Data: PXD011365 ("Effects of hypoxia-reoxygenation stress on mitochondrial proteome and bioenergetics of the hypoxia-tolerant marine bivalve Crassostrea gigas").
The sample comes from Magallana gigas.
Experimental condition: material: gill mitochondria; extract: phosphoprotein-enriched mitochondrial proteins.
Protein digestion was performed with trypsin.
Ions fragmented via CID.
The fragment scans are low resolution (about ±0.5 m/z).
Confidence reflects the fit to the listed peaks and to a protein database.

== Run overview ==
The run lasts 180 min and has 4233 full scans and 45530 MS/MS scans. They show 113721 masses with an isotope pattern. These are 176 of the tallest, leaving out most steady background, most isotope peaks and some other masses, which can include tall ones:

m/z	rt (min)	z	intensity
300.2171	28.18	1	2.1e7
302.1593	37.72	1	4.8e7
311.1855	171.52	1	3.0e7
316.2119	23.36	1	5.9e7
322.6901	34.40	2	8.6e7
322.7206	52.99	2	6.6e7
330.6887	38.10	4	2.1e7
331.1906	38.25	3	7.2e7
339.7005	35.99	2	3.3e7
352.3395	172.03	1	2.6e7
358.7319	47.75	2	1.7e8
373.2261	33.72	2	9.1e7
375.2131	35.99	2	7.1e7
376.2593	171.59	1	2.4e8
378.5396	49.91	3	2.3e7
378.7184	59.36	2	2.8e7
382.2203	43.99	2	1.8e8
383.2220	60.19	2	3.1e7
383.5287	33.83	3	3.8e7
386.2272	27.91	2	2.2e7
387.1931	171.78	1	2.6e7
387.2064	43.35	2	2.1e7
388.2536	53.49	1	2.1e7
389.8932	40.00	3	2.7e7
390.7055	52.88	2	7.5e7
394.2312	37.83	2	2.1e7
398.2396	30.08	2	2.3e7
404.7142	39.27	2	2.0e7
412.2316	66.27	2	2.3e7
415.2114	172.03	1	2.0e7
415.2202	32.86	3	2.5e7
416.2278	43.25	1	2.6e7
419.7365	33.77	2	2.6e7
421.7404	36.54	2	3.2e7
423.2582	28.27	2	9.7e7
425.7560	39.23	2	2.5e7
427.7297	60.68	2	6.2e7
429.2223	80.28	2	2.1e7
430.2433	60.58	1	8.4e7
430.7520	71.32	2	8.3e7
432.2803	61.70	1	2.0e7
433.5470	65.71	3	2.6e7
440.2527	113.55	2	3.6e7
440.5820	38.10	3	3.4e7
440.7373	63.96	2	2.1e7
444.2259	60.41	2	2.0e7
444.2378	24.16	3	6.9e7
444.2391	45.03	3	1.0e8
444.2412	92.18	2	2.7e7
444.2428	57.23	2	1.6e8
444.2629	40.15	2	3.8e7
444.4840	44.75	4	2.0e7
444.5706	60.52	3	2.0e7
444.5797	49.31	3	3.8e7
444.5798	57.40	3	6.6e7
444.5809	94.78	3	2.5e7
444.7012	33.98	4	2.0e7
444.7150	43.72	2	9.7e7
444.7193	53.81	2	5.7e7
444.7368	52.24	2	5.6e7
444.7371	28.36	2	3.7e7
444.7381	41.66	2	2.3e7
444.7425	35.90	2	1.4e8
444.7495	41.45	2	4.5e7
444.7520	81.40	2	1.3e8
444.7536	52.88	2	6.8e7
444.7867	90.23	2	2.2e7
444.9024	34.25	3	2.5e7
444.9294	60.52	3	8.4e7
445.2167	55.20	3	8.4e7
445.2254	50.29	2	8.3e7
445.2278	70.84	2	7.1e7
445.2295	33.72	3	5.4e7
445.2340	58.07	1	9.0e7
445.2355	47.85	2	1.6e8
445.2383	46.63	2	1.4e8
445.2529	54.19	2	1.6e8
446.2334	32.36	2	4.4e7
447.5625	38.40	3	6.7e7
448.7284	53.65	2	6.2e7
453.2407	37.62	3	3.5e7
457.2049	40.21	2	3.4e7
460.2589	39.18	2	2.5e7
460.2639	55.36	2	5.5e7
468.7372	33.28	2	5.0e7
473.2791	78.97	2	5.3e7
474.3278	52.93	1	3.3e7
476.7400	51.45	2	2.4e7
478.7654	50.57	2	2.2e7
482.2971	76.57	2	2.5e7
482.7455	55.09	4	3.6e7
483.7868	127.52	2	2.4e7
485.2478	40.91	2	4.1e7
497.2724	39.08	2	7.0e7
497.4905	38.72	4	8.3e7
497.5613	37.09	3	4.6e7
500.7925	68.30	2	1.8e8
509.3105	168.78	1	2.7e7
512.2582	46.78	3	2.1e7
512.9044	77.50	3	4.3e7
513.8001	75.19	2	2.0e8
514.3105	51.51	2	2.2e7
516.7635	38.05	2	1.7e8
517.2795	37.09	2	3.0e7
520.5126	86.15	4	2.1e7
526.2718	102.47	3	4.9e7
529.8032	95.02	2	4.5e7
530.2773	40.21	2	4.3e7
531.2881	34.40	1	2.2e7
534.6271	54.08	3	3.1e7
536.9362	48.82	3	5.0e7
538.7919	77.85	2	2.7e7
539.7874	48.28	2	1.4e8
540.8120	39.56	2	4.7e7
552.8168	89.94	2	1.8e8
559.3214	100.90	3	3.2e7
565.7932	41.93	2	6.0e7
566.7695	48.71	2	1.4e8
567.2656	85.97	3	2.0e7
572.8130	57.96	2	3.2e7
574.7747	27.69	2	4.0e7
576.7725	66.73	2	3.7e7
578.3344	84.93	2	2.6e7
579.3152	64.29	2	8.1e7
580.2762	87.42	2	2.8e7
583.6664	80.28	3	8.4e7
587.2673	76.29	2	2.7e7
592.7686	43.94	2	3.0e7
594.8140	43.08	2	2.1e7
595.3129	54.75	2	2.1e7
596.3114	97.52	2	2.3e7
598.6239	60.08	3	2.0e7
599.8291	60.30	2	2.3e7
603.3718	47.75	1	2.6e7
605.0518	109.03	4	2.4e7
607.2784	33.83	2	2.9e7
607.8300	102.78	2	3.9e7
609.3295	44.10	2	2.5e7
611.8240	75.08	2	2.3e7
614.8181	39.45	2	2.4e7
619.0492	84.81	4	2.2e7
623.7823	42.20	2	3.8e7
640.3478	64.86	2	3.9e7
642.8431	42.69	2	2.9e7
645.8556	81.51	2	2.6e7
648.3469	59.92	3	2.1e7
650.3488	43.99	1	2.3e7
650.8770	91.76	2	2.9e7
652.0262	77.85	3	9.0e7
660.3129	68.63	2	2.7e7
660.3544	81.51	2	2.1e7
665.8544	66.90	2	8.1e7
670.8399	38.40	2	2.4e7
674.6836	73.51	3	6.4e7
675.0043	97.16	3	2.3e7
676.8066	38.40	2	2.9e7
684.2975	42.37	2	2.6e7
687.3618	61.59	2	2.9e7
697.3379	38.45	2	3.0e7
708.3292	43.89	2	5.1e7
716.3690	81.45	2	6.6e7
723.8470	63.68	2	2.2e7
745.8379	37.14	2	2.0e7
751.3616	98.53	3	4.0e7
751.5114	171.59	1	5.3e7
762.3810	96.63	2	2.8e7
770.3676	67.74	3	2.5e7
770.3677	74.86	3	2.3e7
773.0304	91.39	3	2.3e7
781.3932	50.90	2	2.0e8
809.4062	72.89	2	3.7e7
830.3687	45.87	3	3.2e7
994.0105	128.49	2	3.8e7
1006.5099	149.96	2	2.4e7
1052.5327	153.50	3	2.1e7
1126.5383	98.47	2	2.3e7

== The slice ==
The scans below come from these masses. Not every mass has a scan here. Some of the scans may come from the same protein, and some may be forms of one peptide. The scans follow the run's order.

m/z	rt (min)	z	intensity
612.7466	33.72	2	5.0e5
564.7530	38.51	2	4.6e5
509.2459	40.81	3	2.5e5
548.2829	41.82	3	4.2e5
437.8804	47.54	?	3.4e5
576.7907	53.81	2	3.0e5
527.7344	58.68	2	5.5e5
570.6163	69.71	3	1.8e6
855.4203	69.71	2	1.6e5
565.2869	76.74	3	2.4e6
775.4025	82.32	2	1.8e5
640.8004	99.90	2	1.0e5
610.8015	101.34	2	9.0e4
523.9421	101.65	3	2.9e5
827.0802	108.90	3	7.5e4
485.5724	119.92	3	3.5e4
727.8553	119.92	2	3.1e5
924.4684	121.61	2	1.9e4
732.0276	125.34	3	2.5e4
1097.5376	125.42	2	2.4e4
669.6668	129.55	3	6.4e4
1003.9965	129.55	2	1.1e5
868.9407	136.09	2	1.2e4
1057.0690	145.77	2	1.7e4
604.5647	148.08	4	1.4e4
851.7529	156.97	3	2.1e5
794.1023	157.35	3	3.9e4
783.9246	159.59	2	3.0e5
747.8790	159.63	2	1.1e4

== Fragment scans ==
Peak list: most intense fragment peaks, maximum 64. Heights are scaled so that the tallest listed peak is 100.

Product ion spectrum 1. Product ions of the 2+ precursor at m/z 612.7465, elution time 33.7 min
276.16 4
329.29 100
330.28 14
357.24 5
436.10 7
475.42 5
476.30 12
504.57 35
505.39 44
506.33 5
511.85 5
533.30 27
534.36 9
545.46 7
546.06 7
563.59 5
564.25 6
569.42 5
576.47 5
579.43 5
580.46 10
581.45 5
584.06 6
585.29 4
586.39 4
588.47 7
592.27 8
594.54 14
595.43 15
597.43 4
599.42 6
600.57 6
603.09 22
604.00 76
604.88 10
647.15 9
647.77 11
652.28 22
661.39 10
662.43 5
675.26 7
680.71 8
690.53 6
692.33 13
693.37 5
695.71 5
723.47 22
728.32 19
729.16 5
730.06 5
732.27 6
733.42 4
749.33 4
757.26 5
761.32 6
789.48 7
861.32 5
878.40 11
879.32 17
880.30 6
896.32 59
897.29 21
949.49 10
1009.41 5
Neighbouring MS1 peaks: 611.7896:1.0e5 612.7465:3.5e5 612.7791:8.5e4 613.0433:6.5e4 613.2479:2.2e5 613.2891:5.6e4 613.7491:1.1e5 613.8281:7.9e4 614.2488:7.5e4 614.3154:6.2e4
Leading candidate: C(+57.02)DC(+57.02)QQGFPGR, 0.99
From: Protocadherin Fat 1 (CGI_10004626, K1RVL5, Magallana gigas)
Peak identities: 276.16 [b2], 329.29 [y3], 436.10 [b3], 476.30 [y4], 533.30 [y5], 534.36 [y5 isotope], 564.25 [b4], 604.00 [parent-H2O 2+], 661.39 [y6], 662.43 [y6 isotope], 675.26 [b5-NH3], 692.33 [b5], 693.37 [b5 isotope], 732.27 [b6-NH3], 749.33 [b6], 789.48 [y7], 878.40 [b7-H2O], 879.32 [b7-NH3], 880.30 [b7-NH3 isotope], 896.32 [b7], 897.29 [b7 isotope], 949.49 [y8]

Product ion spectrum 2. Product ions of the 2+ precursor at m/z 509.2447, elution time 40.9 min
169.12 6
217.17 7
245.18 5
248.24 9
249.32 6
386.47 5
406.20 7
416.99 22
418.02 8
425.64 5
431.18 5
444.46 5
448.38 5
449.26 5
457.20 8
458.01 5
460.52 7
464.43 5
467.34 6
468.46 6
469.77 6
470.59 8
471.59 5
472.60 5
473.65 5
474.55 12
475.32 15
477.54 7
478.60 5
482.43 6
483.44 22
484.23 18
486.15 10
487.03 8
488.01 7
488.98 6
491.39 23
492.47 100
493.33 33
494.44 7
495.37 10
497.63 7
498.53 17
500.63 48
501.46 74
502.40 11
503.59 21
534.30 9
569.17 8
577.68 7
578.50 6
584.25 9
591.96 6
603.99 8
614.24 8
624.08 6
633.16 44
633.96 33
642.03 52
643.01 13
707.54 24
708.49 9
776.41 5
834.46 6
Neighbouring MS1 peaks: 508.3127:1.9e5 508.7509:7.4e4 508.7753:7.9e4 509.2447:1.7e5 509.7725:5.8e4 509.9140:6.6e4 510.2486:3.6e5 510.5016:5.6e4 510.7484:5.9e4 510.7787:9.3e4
Leading candidate: no peptide assigned

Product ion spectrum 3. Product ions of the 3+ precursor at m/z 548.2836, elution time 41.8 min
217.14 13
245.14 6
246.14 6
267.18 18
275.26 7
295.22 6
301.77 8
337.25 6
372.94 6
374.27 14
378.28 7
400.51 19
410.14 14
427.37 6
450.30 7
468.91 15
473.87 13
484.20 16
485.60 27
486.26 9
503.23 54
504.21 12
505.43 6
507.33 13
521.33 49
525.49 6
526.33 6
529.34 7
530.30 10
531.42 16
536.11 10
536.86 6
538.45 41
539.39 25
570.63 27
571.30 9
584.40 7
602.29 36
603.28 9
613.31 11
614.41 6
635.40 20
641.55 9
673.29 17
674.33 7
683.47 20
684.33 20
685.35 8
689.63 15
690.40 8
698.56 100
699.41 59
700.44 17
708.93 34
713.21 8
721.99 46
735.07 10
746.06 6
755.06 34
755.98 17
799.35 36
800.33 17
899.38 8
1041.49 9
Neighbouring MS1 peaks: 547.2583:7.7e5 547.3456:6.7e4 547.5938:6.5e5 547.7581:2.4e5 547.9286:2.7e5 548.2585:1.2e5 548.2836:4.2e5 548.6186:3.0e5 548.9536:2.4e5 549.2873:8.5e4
Leading candidate: AEAAKIEGEAAVEQAR, 0.99
From: Major vault protein (CGI_10024475, K1QQR1, Magallana gigas)
Peak identities: 301.77 [y5 2+], 337.25 [y6 2+], 372.94 [y7 2+], 374.27 [y3], 450.30 [b9 2+], 485.60 [b10 2+], 503.23 [y4], 504.21 [y4 isotope], 521.33 [b11 2+], 530.30 [y10 2+], 570.63 [b12 2+], 584.40 [b6], 602.29 [y5], 603.28 [y5 isotope], 635.40 [b13 2+], 673.29 [y6], 674.33 [y6 isotope], 721.99 [y14 2+], 735.07 [b15 2+], 899.38 [b9], 1041.49 [b11]

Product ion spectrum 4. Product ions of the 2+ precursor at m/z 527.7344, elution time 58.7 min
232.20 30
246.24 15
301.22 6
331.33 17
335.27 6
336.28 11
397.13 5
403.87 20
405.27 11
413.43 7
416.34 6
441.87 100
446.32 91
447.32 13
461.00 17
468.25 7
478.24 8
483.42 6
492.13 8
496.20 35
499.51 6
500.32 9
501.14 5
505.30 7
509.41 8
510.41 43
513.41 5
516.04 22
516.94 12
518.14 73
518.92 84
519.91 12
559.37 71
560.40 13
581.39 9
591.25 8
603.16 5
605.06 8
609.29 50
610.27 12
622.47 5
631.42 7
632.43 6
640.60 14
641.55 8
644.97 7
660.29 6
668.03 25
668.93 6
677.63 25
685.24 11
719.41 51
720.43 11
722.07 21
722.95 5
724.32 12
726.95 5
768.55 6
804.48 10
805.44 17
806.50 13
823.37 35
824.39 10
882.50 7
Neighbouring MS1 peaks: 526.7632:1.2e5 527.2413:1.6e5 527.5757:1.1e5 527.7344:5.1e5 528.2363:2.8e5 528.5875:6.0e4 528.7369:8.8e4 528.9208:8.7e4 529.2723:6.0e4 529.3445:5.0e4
Leading candidate: GDYC(+57.02)IDVGR, 0.99
From: Nucleoside diphosphate kinase (CGI_10021159, K1RHA5, Magallana gigas)
Peak identities: 232.20 [y2], 331.33 [y3], 336.28 [b3], 441.87 [y7 2+], 446.32 [y4], 447.32 [y4 isotope], 468.25 [a4], 478.24 [b4-H2O], 496.20 [b4], 518.92 [parent-H2O 2+], 559.37 [y5], 560.40 [y5 isotope], 591.25 [b5-H2O], 609.29 [b5], 610.27 [b5 isotope], 719.41 [y6], 720.43 [y6 isotope], 724.32 [b6], 805.44 [b7-H2O], 823.37 [b7], 824.39 [b7 isotope], 882.50 [y7]

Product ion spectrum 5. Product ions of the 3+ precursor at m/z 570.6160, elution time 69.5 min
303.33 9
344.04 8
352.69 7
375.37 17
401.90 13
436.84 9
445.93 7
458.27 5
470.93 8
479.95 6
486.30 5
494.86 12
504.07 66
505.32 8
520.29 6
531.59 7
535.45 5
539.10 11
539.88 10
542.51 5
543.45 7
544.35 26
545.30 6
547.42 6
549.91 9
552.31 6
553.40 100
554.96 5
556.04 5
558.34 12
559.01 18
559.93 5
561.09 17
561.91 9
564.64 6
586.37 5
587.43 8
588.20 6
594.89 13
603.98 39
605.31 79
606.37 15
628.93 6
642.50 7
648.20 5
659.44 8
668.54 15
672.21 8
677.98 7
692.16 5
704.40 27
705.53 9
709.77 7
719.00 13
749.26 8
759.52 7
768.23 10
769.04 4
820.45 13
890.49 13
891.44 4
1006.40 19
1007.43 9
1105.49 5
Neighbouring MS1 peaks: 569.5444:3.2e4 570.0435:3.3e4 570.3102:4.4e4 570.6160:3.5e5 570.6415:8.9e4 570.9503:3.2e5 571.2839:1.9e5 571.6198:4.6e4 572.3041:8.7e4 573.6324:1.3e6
Leading candidate: KDFEQTAGEVTETVR, 0.99
From: UPF0451 protein C17orf61-like protein (CGI_10002519, K1PKR2, Magallana gigas)
Peak identities: 303.33 [y5 2+], 375.37 [y3 or b6 2+], 401.90 [b7-H2O 2+], 436.84 [y8-H2O 2+], 445.93 [y8 2+], 486.30 [y4-H2O], 494.86 [b9-H2O 2+], 504.07 [b9 2+ or y4], 520.29 [b4], 544.35 [b10-H2O 2+], 553.40 [b10 2+], 594.89 [b11-H2O 2+], 603.98 [b11 2+], 605.31 [y5], 606.37 [y5 isotope], 648.20 [b5], 659.44 [b12-H2O 2+], 668.54 [b12 2+], 704.40 [y6], 705.53 [y6 isotope], 719.00 [b13 2+], 749.26 [b6], 768.23 [b14 2+], 820.45 [b7], 890.49 [y8], 891.44 [y8 isotope], 1006.40 [b9], 1007.43 [b9 isotope], 1105.49 [b10]

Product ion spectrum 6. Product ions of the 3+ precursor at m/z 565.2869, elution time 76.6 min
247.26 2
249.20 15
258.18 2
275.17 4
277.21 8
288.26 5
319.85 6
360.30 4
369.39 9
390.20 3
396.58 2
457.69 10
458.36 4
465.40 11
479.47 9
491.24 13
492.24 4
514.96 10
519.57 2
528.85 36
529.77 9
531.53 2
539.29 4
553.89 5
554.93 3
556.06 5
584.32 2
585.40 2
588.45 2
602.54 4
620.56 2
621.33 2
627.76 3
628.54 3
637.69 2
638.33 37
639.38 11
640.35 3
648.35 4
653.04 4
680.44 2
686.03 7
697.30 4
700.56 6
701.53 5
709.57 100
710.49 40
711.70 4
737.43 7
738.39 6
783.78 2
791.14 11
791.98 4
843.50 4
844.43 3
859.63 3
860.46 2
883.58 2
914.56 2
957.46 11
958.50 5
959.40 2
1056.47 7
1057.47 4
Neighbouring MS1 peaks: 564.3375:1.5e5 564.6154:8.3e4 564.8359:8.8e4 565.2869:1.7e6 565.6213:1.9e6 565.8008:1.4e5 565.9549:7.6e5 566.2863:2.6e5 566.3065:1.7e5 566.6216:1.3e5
Leading candidate: LYYKEPYVFTDQK, 0.99
From: Excitatory amino acid transporter 2 (CGI_10012016, K1PHK7, Magallana gigas)
Peak identities: 249.20 [a2], 258.18 [y2-NH3], 275.17 [y2], 277.21 [b2], 369.39 [y6 2+], 390.20 [y3], 479.47 [b7 2+], 491.24 [y4], 492.24 [y4 isotope], 528.85 [b8 2+], 621.33 [y5-NH3], 638.33 [y5], 639.38 [y5 isotope], 697.30 [b5], 709.57 [y11 2+], 737.43 [y6], 791.14 [y12 2+], 957.46 [b7], 958.50 [b7 isotope], 1056.47 [b8], 1057.47 [b8 isotope]

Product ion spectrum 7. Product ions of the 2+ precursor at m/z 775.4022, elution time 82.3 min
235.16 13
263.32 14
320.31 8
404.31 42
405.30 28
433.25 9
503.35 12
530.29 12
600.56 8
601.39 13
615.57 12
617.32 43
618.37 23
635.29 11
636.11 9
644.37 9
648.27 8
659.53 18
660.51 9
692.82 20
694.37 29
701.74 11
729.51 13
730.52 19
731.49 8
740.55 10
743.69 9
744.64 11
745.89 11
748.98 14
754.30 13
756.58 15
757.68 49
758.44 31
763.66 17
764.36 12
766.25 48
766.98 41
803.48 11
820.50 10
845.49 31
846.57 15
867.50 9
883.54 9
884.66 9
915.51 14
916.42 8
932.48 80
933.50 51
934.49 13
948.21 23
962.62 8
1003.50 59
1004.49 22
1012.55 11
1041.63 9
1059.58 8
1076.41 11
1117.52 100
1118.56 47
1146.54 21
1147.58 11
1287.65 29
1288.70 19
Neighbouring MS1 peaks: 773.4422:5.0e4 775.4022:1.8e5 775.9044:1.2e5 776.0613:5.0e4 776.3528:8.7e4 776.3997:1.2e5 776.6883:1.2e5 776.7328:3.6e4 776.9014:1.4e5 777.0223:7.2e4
Leading candidate: YVGINASDINVTAGR, 0.99
From: 15-oxoprostaglandin 13-reductase (A0A8W8NEH6, Magallana gigas)
Peak identities: 235.16 [a2], 320.31 [b3], 404.31 [y4], 433.25 [b4], 503.35 [y5], 530.29 [b5-NH3], 601.39 [b6-NH3], 617.32 [y6], 618.37 [b6], 644.37 [y13 2+], 730.52 [y7], 731.49 [y7 isotope], 766.25 [parent-H2O 2+], 820.50 [b8], 845.49 [y8], 846.57 [y8 isotope], 915.51 [b9-H2O or y9-NH3], 932.48 [y9], 1003.50 [y10], 1004.49 [y10 isotope], 1117.52 [y11], 1118.56 [y11 isotope], 1146.54 [b11], 1147.58 [b11 isotope], 1287.65 [y13], 1288.70 [y13 isotope]

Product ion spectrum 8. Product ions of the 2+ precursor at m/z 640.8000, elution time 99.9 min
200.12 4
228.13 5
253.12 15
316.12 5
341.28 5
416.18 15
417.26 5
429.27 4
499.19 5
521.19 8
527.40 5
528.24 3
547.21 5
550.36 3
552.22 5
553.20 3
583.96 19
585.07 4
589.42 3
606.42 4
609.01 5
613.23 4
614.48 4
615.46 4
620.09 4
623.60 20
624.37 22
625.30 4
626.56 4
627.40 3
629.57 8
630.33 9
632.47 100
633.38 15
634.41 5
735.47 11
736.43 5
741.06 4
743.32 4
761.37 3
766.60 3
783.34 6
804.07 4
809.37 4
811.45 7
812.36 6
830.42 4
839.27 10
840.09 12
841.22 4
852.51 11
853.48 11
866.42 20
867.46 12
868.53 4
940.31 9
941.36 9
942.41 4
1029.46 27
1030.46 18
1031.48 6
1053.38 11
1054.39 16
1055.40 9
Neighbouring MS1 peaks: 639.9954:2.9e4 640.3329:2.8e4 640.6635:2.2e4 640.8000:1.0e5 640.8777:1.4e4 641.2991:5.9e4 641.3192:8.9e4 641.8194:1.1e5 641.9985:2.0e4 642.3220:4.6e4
Leading candidate: NIIEC(+57.02)VDDFR, 0.99
From: DDHD domain-containing protein (A0A8W8ISE2, Magallana gigas)
Peak identities: 200.12 [a2], 228.13 [b2], 341.28 [b3], 527.40 [y8 2+], 552.22 [y4], 583.96 [y9 2+], 613.23 [b5-NH3], 630.33 [b5], 811.45 [y6], 940.31 [y7], 1053.38 [y8]

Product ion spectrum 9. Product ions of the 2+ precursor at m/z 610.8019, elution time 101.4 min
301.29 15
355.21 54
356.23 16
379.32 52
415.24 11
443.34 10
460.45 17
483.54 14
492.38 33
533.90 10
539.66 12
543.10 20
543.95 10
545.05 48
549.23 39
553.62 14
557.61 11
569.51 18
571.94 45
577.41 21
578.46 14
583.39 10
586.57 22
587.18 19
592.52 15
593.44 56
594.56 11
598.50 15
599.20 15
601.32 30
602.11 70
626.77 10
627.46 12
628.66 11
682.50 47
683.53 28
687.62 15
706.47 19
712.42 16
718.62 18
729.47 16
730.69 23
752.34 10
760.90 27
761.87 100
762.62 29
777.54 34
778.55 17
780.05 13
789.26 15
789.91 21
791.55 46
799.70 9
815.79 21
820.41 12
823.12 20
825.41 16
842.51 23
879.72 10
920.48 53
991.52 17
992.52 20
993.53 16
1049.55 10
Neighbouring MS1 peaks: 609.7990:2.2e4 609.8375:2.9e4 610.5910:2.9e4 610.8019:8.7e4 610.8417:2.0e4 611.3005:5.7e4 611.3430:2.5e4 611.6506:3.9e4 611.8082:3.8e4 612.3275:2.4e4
Leading candidate: NGEEWLITMK, 0.99
From: Major vault protein (CGI_10024475, K1QQR1, Magallana gigas)
Peak identities: 301.29 [b3], 379.32 [y3], 492.38 [y4], 602.11 [parent-H2O 2+], 712.42 [b6-NH3], 729.47 [b6], 791.55 [y6], 842.51 [b7], 920.48 [y7], 1049.55 [y8]

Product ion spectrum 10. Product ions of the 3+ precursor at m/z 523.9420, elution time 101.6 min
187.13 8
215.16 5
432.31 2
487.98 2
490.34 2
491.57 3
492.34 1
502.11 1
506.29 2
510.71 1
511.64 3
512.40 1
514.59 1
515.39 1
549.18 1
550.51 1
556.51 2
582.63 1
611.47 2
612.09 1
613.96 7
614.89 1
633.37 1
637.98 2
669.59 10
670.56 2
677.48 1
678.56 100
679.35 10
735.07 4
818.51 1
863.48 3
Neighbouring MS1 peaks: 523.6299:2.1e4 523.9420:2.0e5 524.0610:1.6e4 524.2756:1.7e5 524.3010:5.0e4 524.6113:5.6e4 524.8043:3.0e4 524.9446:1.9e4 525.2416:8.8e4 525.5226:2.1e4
Leading candidate: TLEDELHVATNSLK, 0.99
From: Tropomyosin (A0A8W8HL87, Magallana gigas)
Peak identities: 187.13 [a2], 215.16 [b2], 490.34 [y13 3+], 613.96 [y11 2+], 669.59 [y12-H2O 2+], 678.56 [y12 2+], 735.07 [y13 2+]

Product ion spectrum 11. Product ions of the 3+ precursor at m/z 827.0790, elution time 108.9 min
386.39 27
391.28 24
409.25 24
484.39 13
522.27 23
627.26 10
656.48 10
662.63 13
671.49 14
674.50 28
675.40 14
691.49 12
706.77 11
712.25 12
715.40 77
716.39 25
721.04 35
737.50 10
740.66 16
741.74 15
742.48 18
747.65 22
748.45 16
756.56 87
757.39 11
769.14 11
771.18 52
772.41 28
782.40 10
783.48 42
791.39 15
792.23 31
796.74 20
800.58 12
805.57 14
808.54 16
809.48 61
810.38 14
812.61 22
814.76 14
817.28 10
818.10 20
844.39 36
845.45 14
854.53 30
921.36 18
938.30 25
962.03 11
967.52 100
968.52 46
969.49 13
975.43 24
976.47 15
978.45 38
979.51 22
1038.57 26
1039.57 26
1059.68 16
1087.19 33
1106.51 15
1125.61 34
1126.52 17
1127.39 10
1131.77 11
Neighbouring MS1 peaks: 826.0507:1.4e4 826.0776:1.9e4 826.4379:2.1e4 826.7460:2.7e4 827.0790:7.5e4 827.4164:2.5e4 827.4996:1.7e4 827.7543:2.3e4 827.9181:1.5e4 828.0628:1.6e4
Leading candidate: QRYNEMGLYDAVAPVPPGIMTR with an M+1 precursor, 0.85
From: Large ribosomal subunit protein bL20m (A0A8W8K8H3, Magallana gigas)
Peak identities: 386.39 [y7 2+], 484.39 [y9 2+], 662.63 [y13 2+ or b11-H2O 2+], 671.49 [b11 2+], 674.50 [y6], 675.40 [y6 isotope], 721.04 [b12 2+], 756.56 [b13 2+], 771.18 [y7], 800.58 [y15 2+], 854.53 [b15 2+], 967.52 [y9], 968.52 [y9 isotope], 975.43 [b8-NH3], 976.47 [b8-NH3 isotope], 1038.57 [y10]

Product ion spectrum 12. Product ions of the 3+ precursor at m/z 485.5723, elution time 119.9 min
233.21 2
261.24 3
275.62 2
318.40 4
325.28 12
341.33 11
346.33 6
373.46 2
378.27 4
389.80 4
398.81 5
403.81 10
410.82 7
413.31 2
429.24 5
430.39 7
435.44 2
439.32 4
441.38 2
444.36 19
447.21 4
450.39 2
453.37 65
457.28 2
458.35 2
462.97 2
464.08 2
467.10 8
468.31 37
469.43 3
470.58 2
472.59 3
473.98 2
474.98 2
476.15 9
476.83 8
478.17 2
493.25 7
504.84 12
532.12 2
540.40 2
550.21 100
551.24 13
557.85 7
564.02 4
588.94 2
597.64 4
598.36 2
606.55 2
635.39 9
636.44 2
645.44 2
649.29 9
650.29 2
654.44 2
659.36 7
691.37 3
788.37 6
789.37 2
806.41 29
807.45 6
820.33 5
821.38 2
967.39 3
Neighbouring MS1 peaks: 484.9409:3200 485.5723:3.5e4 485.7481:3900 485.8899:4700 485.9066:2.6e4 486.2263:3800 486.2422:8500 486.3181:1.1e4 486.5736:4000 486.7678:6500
Leading candidate: IFSVPDFVGDAC(+57.02)K, 0.99
From: Major vault protein (CGI_10024475, K1QQR1, Magallana gigas)
Peak identities: 261.24 [b2], 275.62 [y5 2+], 325.28 [y6 2+], 378.27 [y3], 398.81 [y7 2+], 403.81 [b7 2+], 429.24 [b4-H2O], 444.36 [b8-H2O 2+], 447.21 [b4], 453.37 [b8 2+], 476.15 [y4-NH3], 493.25 [y4], 504.84 [y9 2+], 550.21 [y5], 551.24 [y5 isotope], 649.29 [y6], 650.29 [y6 isotope], 659.36 [b6], 788.37 [b7-H2O], 789.37 [b7-H2O isotope], 806.41 [b7], 807.45 [b7 isotope]

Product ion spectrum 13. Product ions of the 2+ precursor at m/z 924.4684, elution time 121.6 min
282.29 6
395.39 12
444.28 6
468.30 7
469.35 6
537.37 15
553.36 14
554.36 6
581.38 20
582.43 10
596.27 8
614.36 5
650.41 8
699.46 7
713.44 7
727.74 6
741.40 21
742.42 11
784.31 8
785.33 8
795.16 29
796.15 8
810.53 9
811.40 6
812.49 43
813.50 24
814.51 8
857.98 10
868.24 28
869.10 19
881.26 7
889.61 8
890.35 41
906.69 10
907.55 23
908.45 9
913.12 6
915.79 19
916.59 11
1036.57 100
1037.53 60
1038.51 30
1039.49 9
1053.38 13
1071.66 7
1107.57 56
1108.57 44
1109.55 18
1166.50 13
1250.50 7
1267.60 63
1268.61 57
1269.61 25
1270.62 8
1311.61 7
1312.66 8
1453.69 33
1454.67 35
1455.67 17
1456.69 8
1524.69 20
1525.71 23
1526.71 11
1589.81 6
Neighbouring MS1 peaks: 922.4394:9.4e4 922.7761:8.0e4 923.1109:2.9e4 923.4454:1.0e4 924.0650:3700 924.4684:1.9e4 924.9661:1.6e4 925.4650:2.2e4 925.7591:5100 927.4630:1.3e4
Leading candidate: LPIAWC(+57.02)APEC(+57.02)INYLK, 0.90
From: non-specific protein-tyrosine kinase (CGI_10014126, K1P9Y6, Magallana gigas)
Peak identities: 395.39 [b4], 537.37 [y4], 553.36 [a5], 581.38 [b5], 582.43 [b5 isotope], 650.41 [y5], 713.44 [a6], 741.40 [b6], 742.42 [b6 isotope], 810.53 [y6], 811.40 [y6 isotope], 812.49 [b7], 813.50 [b7 isotope], 868.24 [y14 2+], 915.79 [parent-H2O 2+], 1036.57 [y8], 1037.53 [y8 isotope], 1107.57 [y9], 1108.57 [y9 isotope], 1250.50 [y10-NH3], 1267.60 [y10], 1268.61 [y10 isotope], 1311.61 [b11], 1453.69 [y11], 1454.67 [y11 isotope], 1524.69 [y12], 1525.71 [y12 isotope]

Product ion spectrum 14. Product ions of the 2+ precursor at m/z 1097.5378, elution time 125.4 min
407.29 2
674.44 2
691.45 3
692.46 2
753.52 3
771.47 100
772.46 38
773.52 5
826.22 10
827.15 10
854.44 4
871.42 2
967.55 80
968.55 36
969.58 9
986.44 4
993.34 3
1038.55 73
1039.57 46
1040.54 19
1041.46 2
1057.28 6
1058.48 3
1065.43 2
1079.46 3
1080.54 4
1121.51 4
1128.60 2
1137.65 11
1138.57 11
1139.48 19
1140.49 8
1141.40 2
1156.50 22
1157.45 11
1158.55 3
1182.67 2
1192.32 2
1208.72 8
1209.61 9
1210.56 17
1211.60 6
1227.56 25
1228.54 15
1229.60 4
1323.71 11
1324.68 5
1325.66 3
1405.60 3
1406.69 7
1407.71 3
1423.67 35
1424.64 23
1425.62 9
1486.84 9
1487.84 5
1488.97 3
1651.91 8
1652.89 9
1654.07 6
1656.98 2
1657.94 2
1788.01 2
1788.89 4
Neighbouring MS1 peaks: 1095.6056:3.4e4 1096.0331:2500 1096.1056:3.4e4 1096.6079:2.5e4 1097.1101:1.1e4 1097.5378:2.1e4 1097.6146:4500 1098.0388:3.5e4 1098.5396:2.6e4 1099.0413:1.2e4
Leading candidate: YNEMGLYDAVAPVPPGIMTR, 0.99
From: Large ribosomal subunit protein bL20m (A0A8W8K8H3, Magallana gigas)
Peak identities: 674.44 [y6], 753.52 [y7-H2O], 771.47 [y7], 772.46 [y7 isotope], 854.44 [b7-NH3], 871.42 [b7], 967.55 [y9], 968.55 [y9 isotope], 986.44 [b8], 1038.55 [y10], 1039.57 [y10 isotope], 1128.60 [a10], 1137.65 [y11], 1138.57 [b10-H2O], 1139.48 [b10-NH3], 1140.49 [b10-NH3 isotope], 1156.50 [b10], 1157.45 [b10 isotope], 1208.72 [y12], 1209.61 [b11-H2O], 1210.56 [b11-NH3], 1211.60 [b11-NH3 isotope], 1227.56 [b11], 1228.54 [b11 isotope], 1323.71 [y13], 1405.60 [b13-H2O], 1406.69 [b13-NH3], 1407.71 [b13-NH3 isotope], 1423.67 [b13], 1424.64 [b13 isotope], 1486.84 [y14], 1487.84 [y14 isotope], 1656.98 [y16], 1657.94 [y16 isotope]

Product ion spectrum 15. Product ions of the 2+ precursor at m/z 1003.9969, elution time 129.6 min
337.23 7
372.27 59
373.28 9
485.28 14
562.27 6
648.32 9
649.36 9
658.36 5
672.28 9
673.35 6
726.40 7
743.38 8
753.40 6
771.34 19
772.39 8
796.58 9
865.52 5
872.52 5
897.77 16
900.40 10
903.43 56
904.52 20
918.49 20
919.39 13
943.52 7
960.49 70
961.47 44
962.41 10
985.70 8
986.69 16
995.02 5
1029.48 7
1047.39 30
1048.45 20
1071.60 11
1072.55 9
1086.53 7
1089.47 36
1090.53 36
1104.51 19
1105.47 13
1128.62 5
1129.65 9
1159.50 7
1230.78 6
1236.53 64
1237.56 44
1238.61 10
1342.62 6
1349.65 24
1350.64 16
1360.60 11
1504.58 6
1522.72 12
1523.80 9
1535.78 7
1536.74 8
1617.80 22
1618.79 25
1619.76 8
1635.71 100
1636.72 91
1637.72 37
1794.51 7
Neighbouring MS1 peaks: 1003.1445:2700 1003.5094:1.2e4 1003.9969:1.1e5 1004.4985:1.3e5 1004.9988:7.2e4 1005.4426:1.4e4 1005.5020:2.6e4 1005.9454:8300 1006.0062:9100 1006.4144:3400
Leading candidate: VAGDEWLFEGPGTYIPQK, 0.99
From: Major vault protein (CGI_10024475, K1QQR1, Magallana gigas)
Peak identities: 372.27 [y3], 373.28 [y3 isotope], 485.28 [y4], 648.32 [y5], 658.36 [b6], 743.38 [a7], 753.40 [b7-H2O], 771.34 [b7], 772.39 [b7 isotope], 900.40 [b8-H2O], 903.43 [y8], 904.52 [y8 isotope], 918.49 [b8], 919.39 [b8 isotope], 943.52 [y9-NH3], 960.49 [y9], 961.47 [y9 isotope], 995.02 [parent-H2O 2+], 1029.48 [b9-H2O], 1047.39 [b9], 1048.45 [b9 isotope], 1071.60 [y10-H2O], 1072.55 [y10-H2O isotope], 1086.53 [b10-H2O], 1089.47 [y10], 1104.51 [b10], 1105.47 [b10 isotope], 1236.53 [y11], 1237.56 [y11 isotope], 1342.62 [b13-NH3], 1349.65 [y12], 1350.64 [y12 isotope], 1504.58 [b14-H2O], 1522.72 [b14], 1523.80 [b14 isotope], 1535.78 [y13], 1536.74 [y13 isotope], 1617.80 [b15-H2O], 1635.71 [b15], 1636.72 [b15 isotope]

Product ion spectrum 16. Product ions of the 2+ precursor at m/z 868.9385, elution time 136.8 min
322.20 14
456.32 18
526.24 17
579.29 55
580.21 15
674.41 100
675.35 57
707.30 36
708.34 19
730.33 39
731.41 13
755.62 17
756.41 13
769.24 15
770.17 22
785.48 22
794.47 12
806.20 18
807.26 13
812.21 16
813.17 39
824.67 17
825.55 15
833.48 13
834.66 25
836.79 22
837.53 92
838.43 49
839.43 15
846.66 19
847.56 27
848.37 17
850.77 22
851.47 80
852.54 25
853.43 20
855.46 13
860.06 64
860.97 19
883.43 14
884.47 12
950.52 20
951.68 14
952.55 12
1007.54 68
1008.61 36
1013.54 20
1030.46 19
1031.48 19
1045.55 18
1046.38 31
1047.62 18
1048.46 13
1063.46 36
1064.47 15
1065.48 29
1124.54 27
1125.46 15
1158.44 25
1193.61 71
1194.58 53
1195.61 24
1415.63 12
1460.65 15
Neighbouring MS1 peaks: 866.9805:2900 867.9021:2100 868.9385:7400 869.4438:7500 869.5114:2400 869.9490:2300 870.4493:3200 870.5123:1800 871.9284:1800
Leading candidate: NENSVWGLYPVGVFR, 0.99
From: Guanylate cyclase (A0A8W8I528, Magallana gigas)
Peak identities: 322.20 [y2], 526.24 [b5-H2O], 674.41 [y6], 675.35 [y6 isotope], 730.33 [b6], 731.41 [b6 isotope], 769.24 [b7-H2O], 837.53 [y7], 838.43 [y7 isotope], 860.06 [parent-H2O 2+], 883.43 [b8-NH3], 950.52 [y8], 951.68 [y8 isotope], 1007.54 [y9], 1008.61 [y9 isotope], 1045.55 [b9-H2O], 1063.46 [b9], 1064.47 [b9 isotope], 1193.61 [y10], 1194.58 [y10 isotope], 1415.63 [b13]

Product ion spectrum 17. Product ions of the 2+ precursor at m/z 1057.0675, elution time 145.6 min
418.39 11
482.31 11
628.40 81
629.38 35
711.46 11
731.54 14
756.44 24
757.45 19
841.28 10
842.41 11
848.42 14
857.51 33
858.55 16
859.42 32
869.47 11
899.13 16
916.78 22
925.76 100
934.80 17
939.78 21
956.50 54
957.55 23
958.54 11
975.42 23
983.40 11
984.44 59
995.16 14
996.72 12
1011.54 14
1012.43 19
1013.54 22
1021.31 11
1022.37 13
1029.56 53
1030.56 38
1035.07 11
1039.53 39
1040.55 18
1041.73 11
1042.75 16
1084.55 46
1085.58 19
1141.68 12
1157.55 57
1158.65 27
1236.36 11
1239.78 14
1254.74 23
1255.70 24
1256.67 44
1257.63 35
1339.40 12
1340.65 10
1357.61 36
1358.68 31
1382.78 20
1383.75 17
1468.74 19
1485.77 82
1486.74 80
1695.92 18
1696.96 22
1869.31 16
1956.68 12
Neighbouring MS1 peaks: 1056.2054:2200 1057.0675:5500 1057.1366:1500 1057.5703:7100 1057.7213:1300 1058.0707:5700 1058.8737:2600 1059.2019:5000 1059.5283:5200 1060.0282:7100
Leading candidate: none found

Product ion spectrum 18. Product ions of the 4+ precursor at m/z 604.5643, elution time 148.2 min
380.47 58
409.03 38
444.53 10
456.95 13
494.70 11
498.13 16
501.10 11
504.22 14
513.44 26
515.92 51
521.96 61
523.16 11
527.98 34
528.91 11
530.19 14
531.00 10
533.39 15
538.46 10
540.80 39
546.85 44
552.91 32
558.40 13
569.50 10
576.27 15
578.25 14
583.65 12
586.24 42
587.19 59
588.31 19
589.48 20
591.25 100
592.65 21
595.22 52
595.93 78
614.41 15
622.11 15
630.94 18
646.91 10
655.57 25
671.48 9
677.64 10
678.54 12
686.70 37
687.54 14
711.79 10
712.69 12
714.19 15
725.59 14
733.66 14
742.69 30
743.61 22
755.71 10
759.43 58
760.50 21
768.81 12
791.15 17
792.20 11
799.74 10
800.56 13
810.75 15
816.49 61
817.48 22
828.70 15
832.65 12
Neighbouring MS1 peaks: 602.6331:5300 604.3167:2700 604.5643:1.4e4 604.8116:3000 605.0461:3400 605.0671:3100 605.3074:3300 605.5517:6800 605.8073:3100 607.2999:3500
Leading candidate: SQVDAIGASTLQAIATAGPEMQVR with an M+1 precursor, 0.98
From: Major vault protein (CGI_10024475, K1QQR1, Magallana gigas)
Peak identities: 380.47 [y6 2+], 533.39 [y4], 586.24 [b12 2+], 614.41 [b6], 671.48 [b7], 678.54 [b14 2+], 686.70 [y13 2+], 714.19 [b15 2+], 759.43 [y6], 760.50 [y6 isotope], 816.49 [y7], 817.48 [y7 isotope]

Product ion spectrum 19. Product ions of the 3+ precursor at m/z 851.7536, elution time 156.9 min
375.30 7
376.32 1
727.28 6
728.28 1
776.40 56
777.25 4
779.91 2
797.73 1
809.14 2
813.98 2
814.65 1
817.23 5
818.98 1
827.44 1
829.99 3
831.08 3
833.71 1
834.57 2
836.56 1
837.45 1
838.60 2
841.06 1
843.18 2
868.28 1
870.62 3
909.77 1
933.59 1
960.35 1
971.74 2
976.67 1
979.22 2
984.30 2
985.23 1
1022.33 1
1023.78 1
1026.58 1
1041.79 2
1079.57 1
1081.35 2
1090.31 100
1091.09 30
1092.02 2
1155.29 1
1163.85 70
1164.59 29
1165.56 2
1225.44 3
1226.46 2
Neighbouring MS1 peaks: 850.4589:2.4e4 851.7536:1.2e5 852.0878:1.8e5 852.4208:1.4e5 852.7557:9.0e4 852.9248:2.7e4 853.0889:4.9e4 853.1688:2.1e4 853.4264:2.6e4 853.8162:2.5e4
Leading candidate: NIFPDNIIQAGFQHLMTTYSDK, 0.90
From: Excitatory amino acid transporter 2 (CGI_10012016, K1PHK7, Magallana gigas)
Peak identities: 375.30 [b3], 376.32 [b3 isotope], 727.28 [y19 3+], 776.40 [y20 3+], 870.62 [y15 2+], 1041.79 [y18 2+], 1090.31 [y19 2+], 1163.85 [y20 2+]

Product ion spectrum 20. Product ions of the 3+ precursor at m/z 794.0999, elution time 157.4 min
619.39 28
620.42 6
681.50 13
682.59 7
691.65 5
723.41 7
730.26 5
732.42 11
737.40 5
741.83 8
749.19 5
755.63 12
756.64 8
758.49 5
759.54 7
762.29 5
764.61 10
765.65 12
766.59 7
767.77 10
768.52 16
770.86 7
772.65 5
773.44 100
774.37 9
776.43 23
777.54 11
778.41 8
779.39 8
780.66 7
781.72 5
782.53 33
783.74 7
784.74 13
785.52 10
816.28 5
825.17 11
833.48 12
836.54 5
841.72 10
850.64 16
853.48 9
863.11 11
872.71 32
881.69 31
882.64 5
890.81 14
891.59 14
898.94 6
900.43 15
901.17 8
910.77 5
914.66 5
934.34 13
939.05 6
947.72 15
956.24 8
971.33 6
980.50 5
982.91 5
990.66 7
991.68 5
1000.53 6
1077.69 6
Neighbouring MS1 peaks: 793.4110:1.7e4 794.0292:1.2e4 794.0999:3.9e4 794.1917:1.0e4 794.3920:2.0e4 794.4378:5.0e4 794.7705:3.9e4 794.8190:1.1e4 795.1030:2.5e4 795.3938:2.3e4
Leading candidate: GVLQALVTAFGTGSSSATLPVTFR, 0.90
From: Excitatory amino acid transporter 2 (CGI_10012016, K1PHK7, Magallana gigas)
Peak identities: 619.39 [y5], 620.42 [y5 isotope], 681.50 [b7], 682.59 [b7 isotope], 732.42 [y6], 764.61 [y15 2+], 782.53 [b8], 825.17 [b18 2+], 833.48 [y7], 836.54 [b9-NH3], 850.64 [y17 2+], 853.48 [b9], 872.71 [b19-H2O 2+], 881.69 [b19 2+], 1000.53 [b10]

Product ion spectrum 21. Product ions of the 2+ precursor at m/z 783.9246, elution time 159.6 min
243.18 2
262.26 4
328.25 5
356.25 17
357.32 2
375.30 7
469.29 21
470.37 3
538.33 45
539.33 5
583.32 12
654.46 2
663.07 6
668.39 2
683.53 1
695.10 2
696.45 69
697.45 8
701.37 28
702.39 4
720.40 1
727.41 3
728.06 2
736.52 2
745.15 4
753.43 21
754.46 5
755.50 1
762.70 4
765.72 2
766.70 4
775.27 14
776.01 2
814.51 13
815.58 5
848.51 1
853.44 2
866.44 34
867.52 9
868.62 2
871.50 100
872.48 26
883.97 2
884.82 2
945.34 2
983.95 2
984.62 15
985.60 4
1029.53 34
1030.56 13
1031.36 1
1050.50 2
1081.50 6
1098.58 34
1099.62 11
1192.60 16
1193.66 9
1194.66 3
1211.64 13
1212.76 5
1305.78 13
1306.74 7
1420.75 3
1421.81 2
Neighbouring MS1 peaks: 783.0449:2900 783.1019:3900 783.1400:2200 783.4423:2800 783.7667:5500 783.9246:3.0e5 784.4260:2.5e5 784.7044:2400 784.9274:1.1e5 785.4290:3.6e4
Leading candidate: (+42.01)-AEILNLGIYYLDK, 0.50; (+42.01)-AEILNLGLYYLDK, 0.50
From: UPF0451 protein C17orf61-like protein (CGI_10002519, K1PKR2, Magallana gigas)
Peak identities, assuming the first: 262.26 [y2], 328.25 [a3], 356.25 [b3], 375.30 [y3], 469.29 [b4], 470.37 [b4 isotope], 538.33 [y4], 539.33 [y4 isotope], 583.32 [b5], 663.07 [y11 2+], 696.45 [b6], 697.45 [b6 isotope], 701.37 [y5], 702.39 [y5 isotope], 727.41 [y12 2+], 753.43 [b7], 754.46 [b7 isotope], 775.27 [parent-H2O 2+], 814.51 [y6], 815.58 [y6 isotope], 848.51 [b8-H2O], 853.44 [y7-H2O], 866.44 [b8], 867.52 [b8 isotope], 871.50 [y7], 872.48 [y7 isotope], 984.62 [y8], 985.60 [y8 isotope], 1029.53 [b9], 1030.56 [b9 isotope], 1081.50 [y9-NH3], 1098.58 [y9], 1099.62 [y9 isotope], 1192.60 [b10], 1211.64 [y10], 1212.76 [y10 isotope], 1305.78 [b11], 1420.75 [b12], 1421.81 [b12 isotope]

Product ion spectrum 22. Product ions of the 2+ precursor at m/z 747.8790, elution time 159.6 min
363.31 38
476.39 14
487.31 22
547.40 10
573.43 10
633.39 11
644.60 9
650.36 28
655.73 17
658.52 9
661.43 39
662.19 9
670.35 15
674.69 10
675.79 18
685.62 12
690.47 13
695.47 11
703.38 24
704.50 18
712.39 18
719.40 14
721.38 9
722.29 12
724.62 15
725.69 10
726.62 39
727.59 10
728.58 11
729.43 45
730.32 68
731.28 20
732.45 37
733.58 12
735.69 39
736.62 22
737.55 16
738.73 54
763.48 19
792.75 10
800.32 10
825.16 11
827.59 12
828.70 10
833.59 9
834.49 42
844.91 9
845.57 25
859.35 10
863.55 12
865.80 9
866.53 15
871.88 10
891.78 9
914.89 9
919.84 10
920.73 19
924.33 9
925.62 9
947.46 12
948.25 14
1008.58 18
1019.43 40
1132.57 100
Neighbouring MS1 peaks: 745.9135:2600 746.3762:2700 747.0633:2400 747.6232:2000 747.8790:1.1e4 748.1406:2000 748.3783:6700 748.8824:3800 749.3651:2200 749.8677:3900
Leading candidate: (+42.01)-MLAEYIANALSEK, 0.99
From: UspA domain-containing protein (A0A8W8M7B3, Magallana gigas)
Peak identities: 363.31 [y3], 476.39 [y4], 487.31 [b4], 547.40 [y5], 650.36 [b5], 661.43 [y6], 732.45 [y7], 733.58 [y7 isotope], 738.73 [parent-H2O 2+], 763.48 [b6], 834.49 [b7], 845.57 [y8], 1008.58 [y9], 1019.43 [b9], 1132.57 [b10]

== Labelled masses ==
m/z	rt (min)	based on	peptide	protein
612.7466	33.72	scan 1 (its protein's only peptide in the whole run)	C(+57.02)DC(+57.02)QQGFPGR	Protocadherin Fat 1 (K1RVL5) (rests on one peptide)
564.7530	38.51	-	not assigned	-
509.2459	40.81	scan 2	not assigned	-
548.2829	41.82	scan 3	AEAAKIEGEAAVEQAR	Major vault protein (K1QQR1)
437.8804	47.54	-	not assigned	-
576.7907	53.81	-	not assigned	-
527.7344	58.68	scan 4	GDYC(+57.02)IDVGR	Nucleoside diphosphate kinase (K1RHA5)
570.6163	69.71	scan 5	KDFEQTAGEVTETVR	UPF0451 protein C17orf61-like protein (K1PKR2)
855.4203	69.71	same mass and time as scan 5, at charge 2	KDFEQTAGEVTETVR	UPF0451 protein C17orf61-like protein (K1PKR2)
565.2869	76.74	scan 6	LYYKEPYVFTDQK	Excitatory amino acid transporter 2 (K1PHK7)
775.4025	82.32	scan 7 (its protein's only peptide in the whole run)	YVGINASDINVTAGR	15-oxoprostaglandin 13-reductase (A0A8W8NEH6) (rests on one peptide)
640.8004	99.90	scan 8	NIIEC(+57.02)VDDFR	DDHD domain-containing protein (A0A8W8ISE2)
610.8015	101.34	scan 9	NGEEWLITMK	Major vault protein (K1QQR1)
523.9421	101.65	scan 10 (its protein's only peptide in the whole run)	TLEDELHVATNSLK	Tropomyosin (A0A8W8HL87) (rests on one peptide)
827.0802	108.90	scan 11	QRYNEMGLYDAVAPVPPGIMTR with an M+1 precursor	Large ribosomal subunit protein bL20m (A0A8W8K8H3)
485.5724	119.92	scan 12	IFSVPDFVGDAC(+57.02)K	Major vault protein (K1QQR1)
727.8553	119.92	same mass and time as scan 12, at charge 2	IFSVPDFVGDAC(+57.02)K	Major vault protein (K1QQR1)
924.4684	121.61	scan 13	LPIAWC(+57.02)APEC(+57.02)INYLK	non-specific protein-tyrosine kinase (K1P9Y6)
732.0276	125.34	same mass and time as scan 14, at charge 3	YNEMGLYDAVAPVPPGIMTR	Large ribosomal subunit protein bL20m (A0A8W8K8H3)
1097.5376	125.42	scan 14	YNEMGLYDAVAPVPPGIMTR	Large ribosomal subunit protein bL20m (A0A8W8K8H3)
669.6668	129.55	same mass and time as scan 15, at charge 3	VAGDEWLFEGPGTYIPQK	Major vault protein (K1QQR1)
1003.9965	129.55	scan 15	VAGDEWLFEGPGTYIPQK	Major vault protein (K1QQR1)
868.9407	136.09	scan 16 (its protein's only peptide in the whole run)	NENSVWGLYPVGVFR	Guanylate cyclase (A0A8W8I528) (rests on one peptide)
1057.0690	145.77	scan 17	not assigned	-
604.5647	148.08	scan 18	SQVDAIGASTLQAIATAGPEMQVR with an M+1 precursor	Major vault protein (K1QQR1)
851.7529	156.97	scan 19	NIFPDNIIQAGFQHLMTTYSDK	Excitatory amino acid transporter 2 (K1PHK7)
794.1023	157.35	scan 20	GVLQALVTAFGTGSSSATLPVTFR	Excitatory amino acid transporter 2 (K1PHK7)
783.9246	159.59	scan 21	(+42.01)-AEILNLGIYYLDK (I or L uncertain)	UPF0451 protein C17orf61-like protein (K1PKR2)
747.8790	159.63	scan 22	(+42.01)-MLAEYIANALSEK	UspA domain-containing protein (A0A8W8M7B3)

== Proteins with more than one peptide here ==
- Scans 3, 9, 12, 15 and 18: 5 peptides of Major vault protein (CGI_10024475, K1QQR1, Magallana gigas). These scans cover residues 140-157, 247-256, 559-571, 718-733 and 785-808 of its 857 residues.
- Scans 5 and 21: 2 peptides of UPF0451 protein C17orf61-like protein (CGI_10002519, K1PKR2, Magallana gigas). These scans cover residues 2-14 and 24-38 of its 319 residues.
- Scans 6, 19 and 20: 3 peptides of Excitatory amino acid transporter 2 (CGI_10012016, K1PHK7, Magallana gigas). These scans cover residues 188-209, 262-274 and 391-414 of its 795 residues.
- Scans 11 and 14: 2 peptides of Large ribosomal subunit protein bL20m (A0A8W8K8H3, Magallana gigas). These scans cover residues 132-153 of its 179 residues.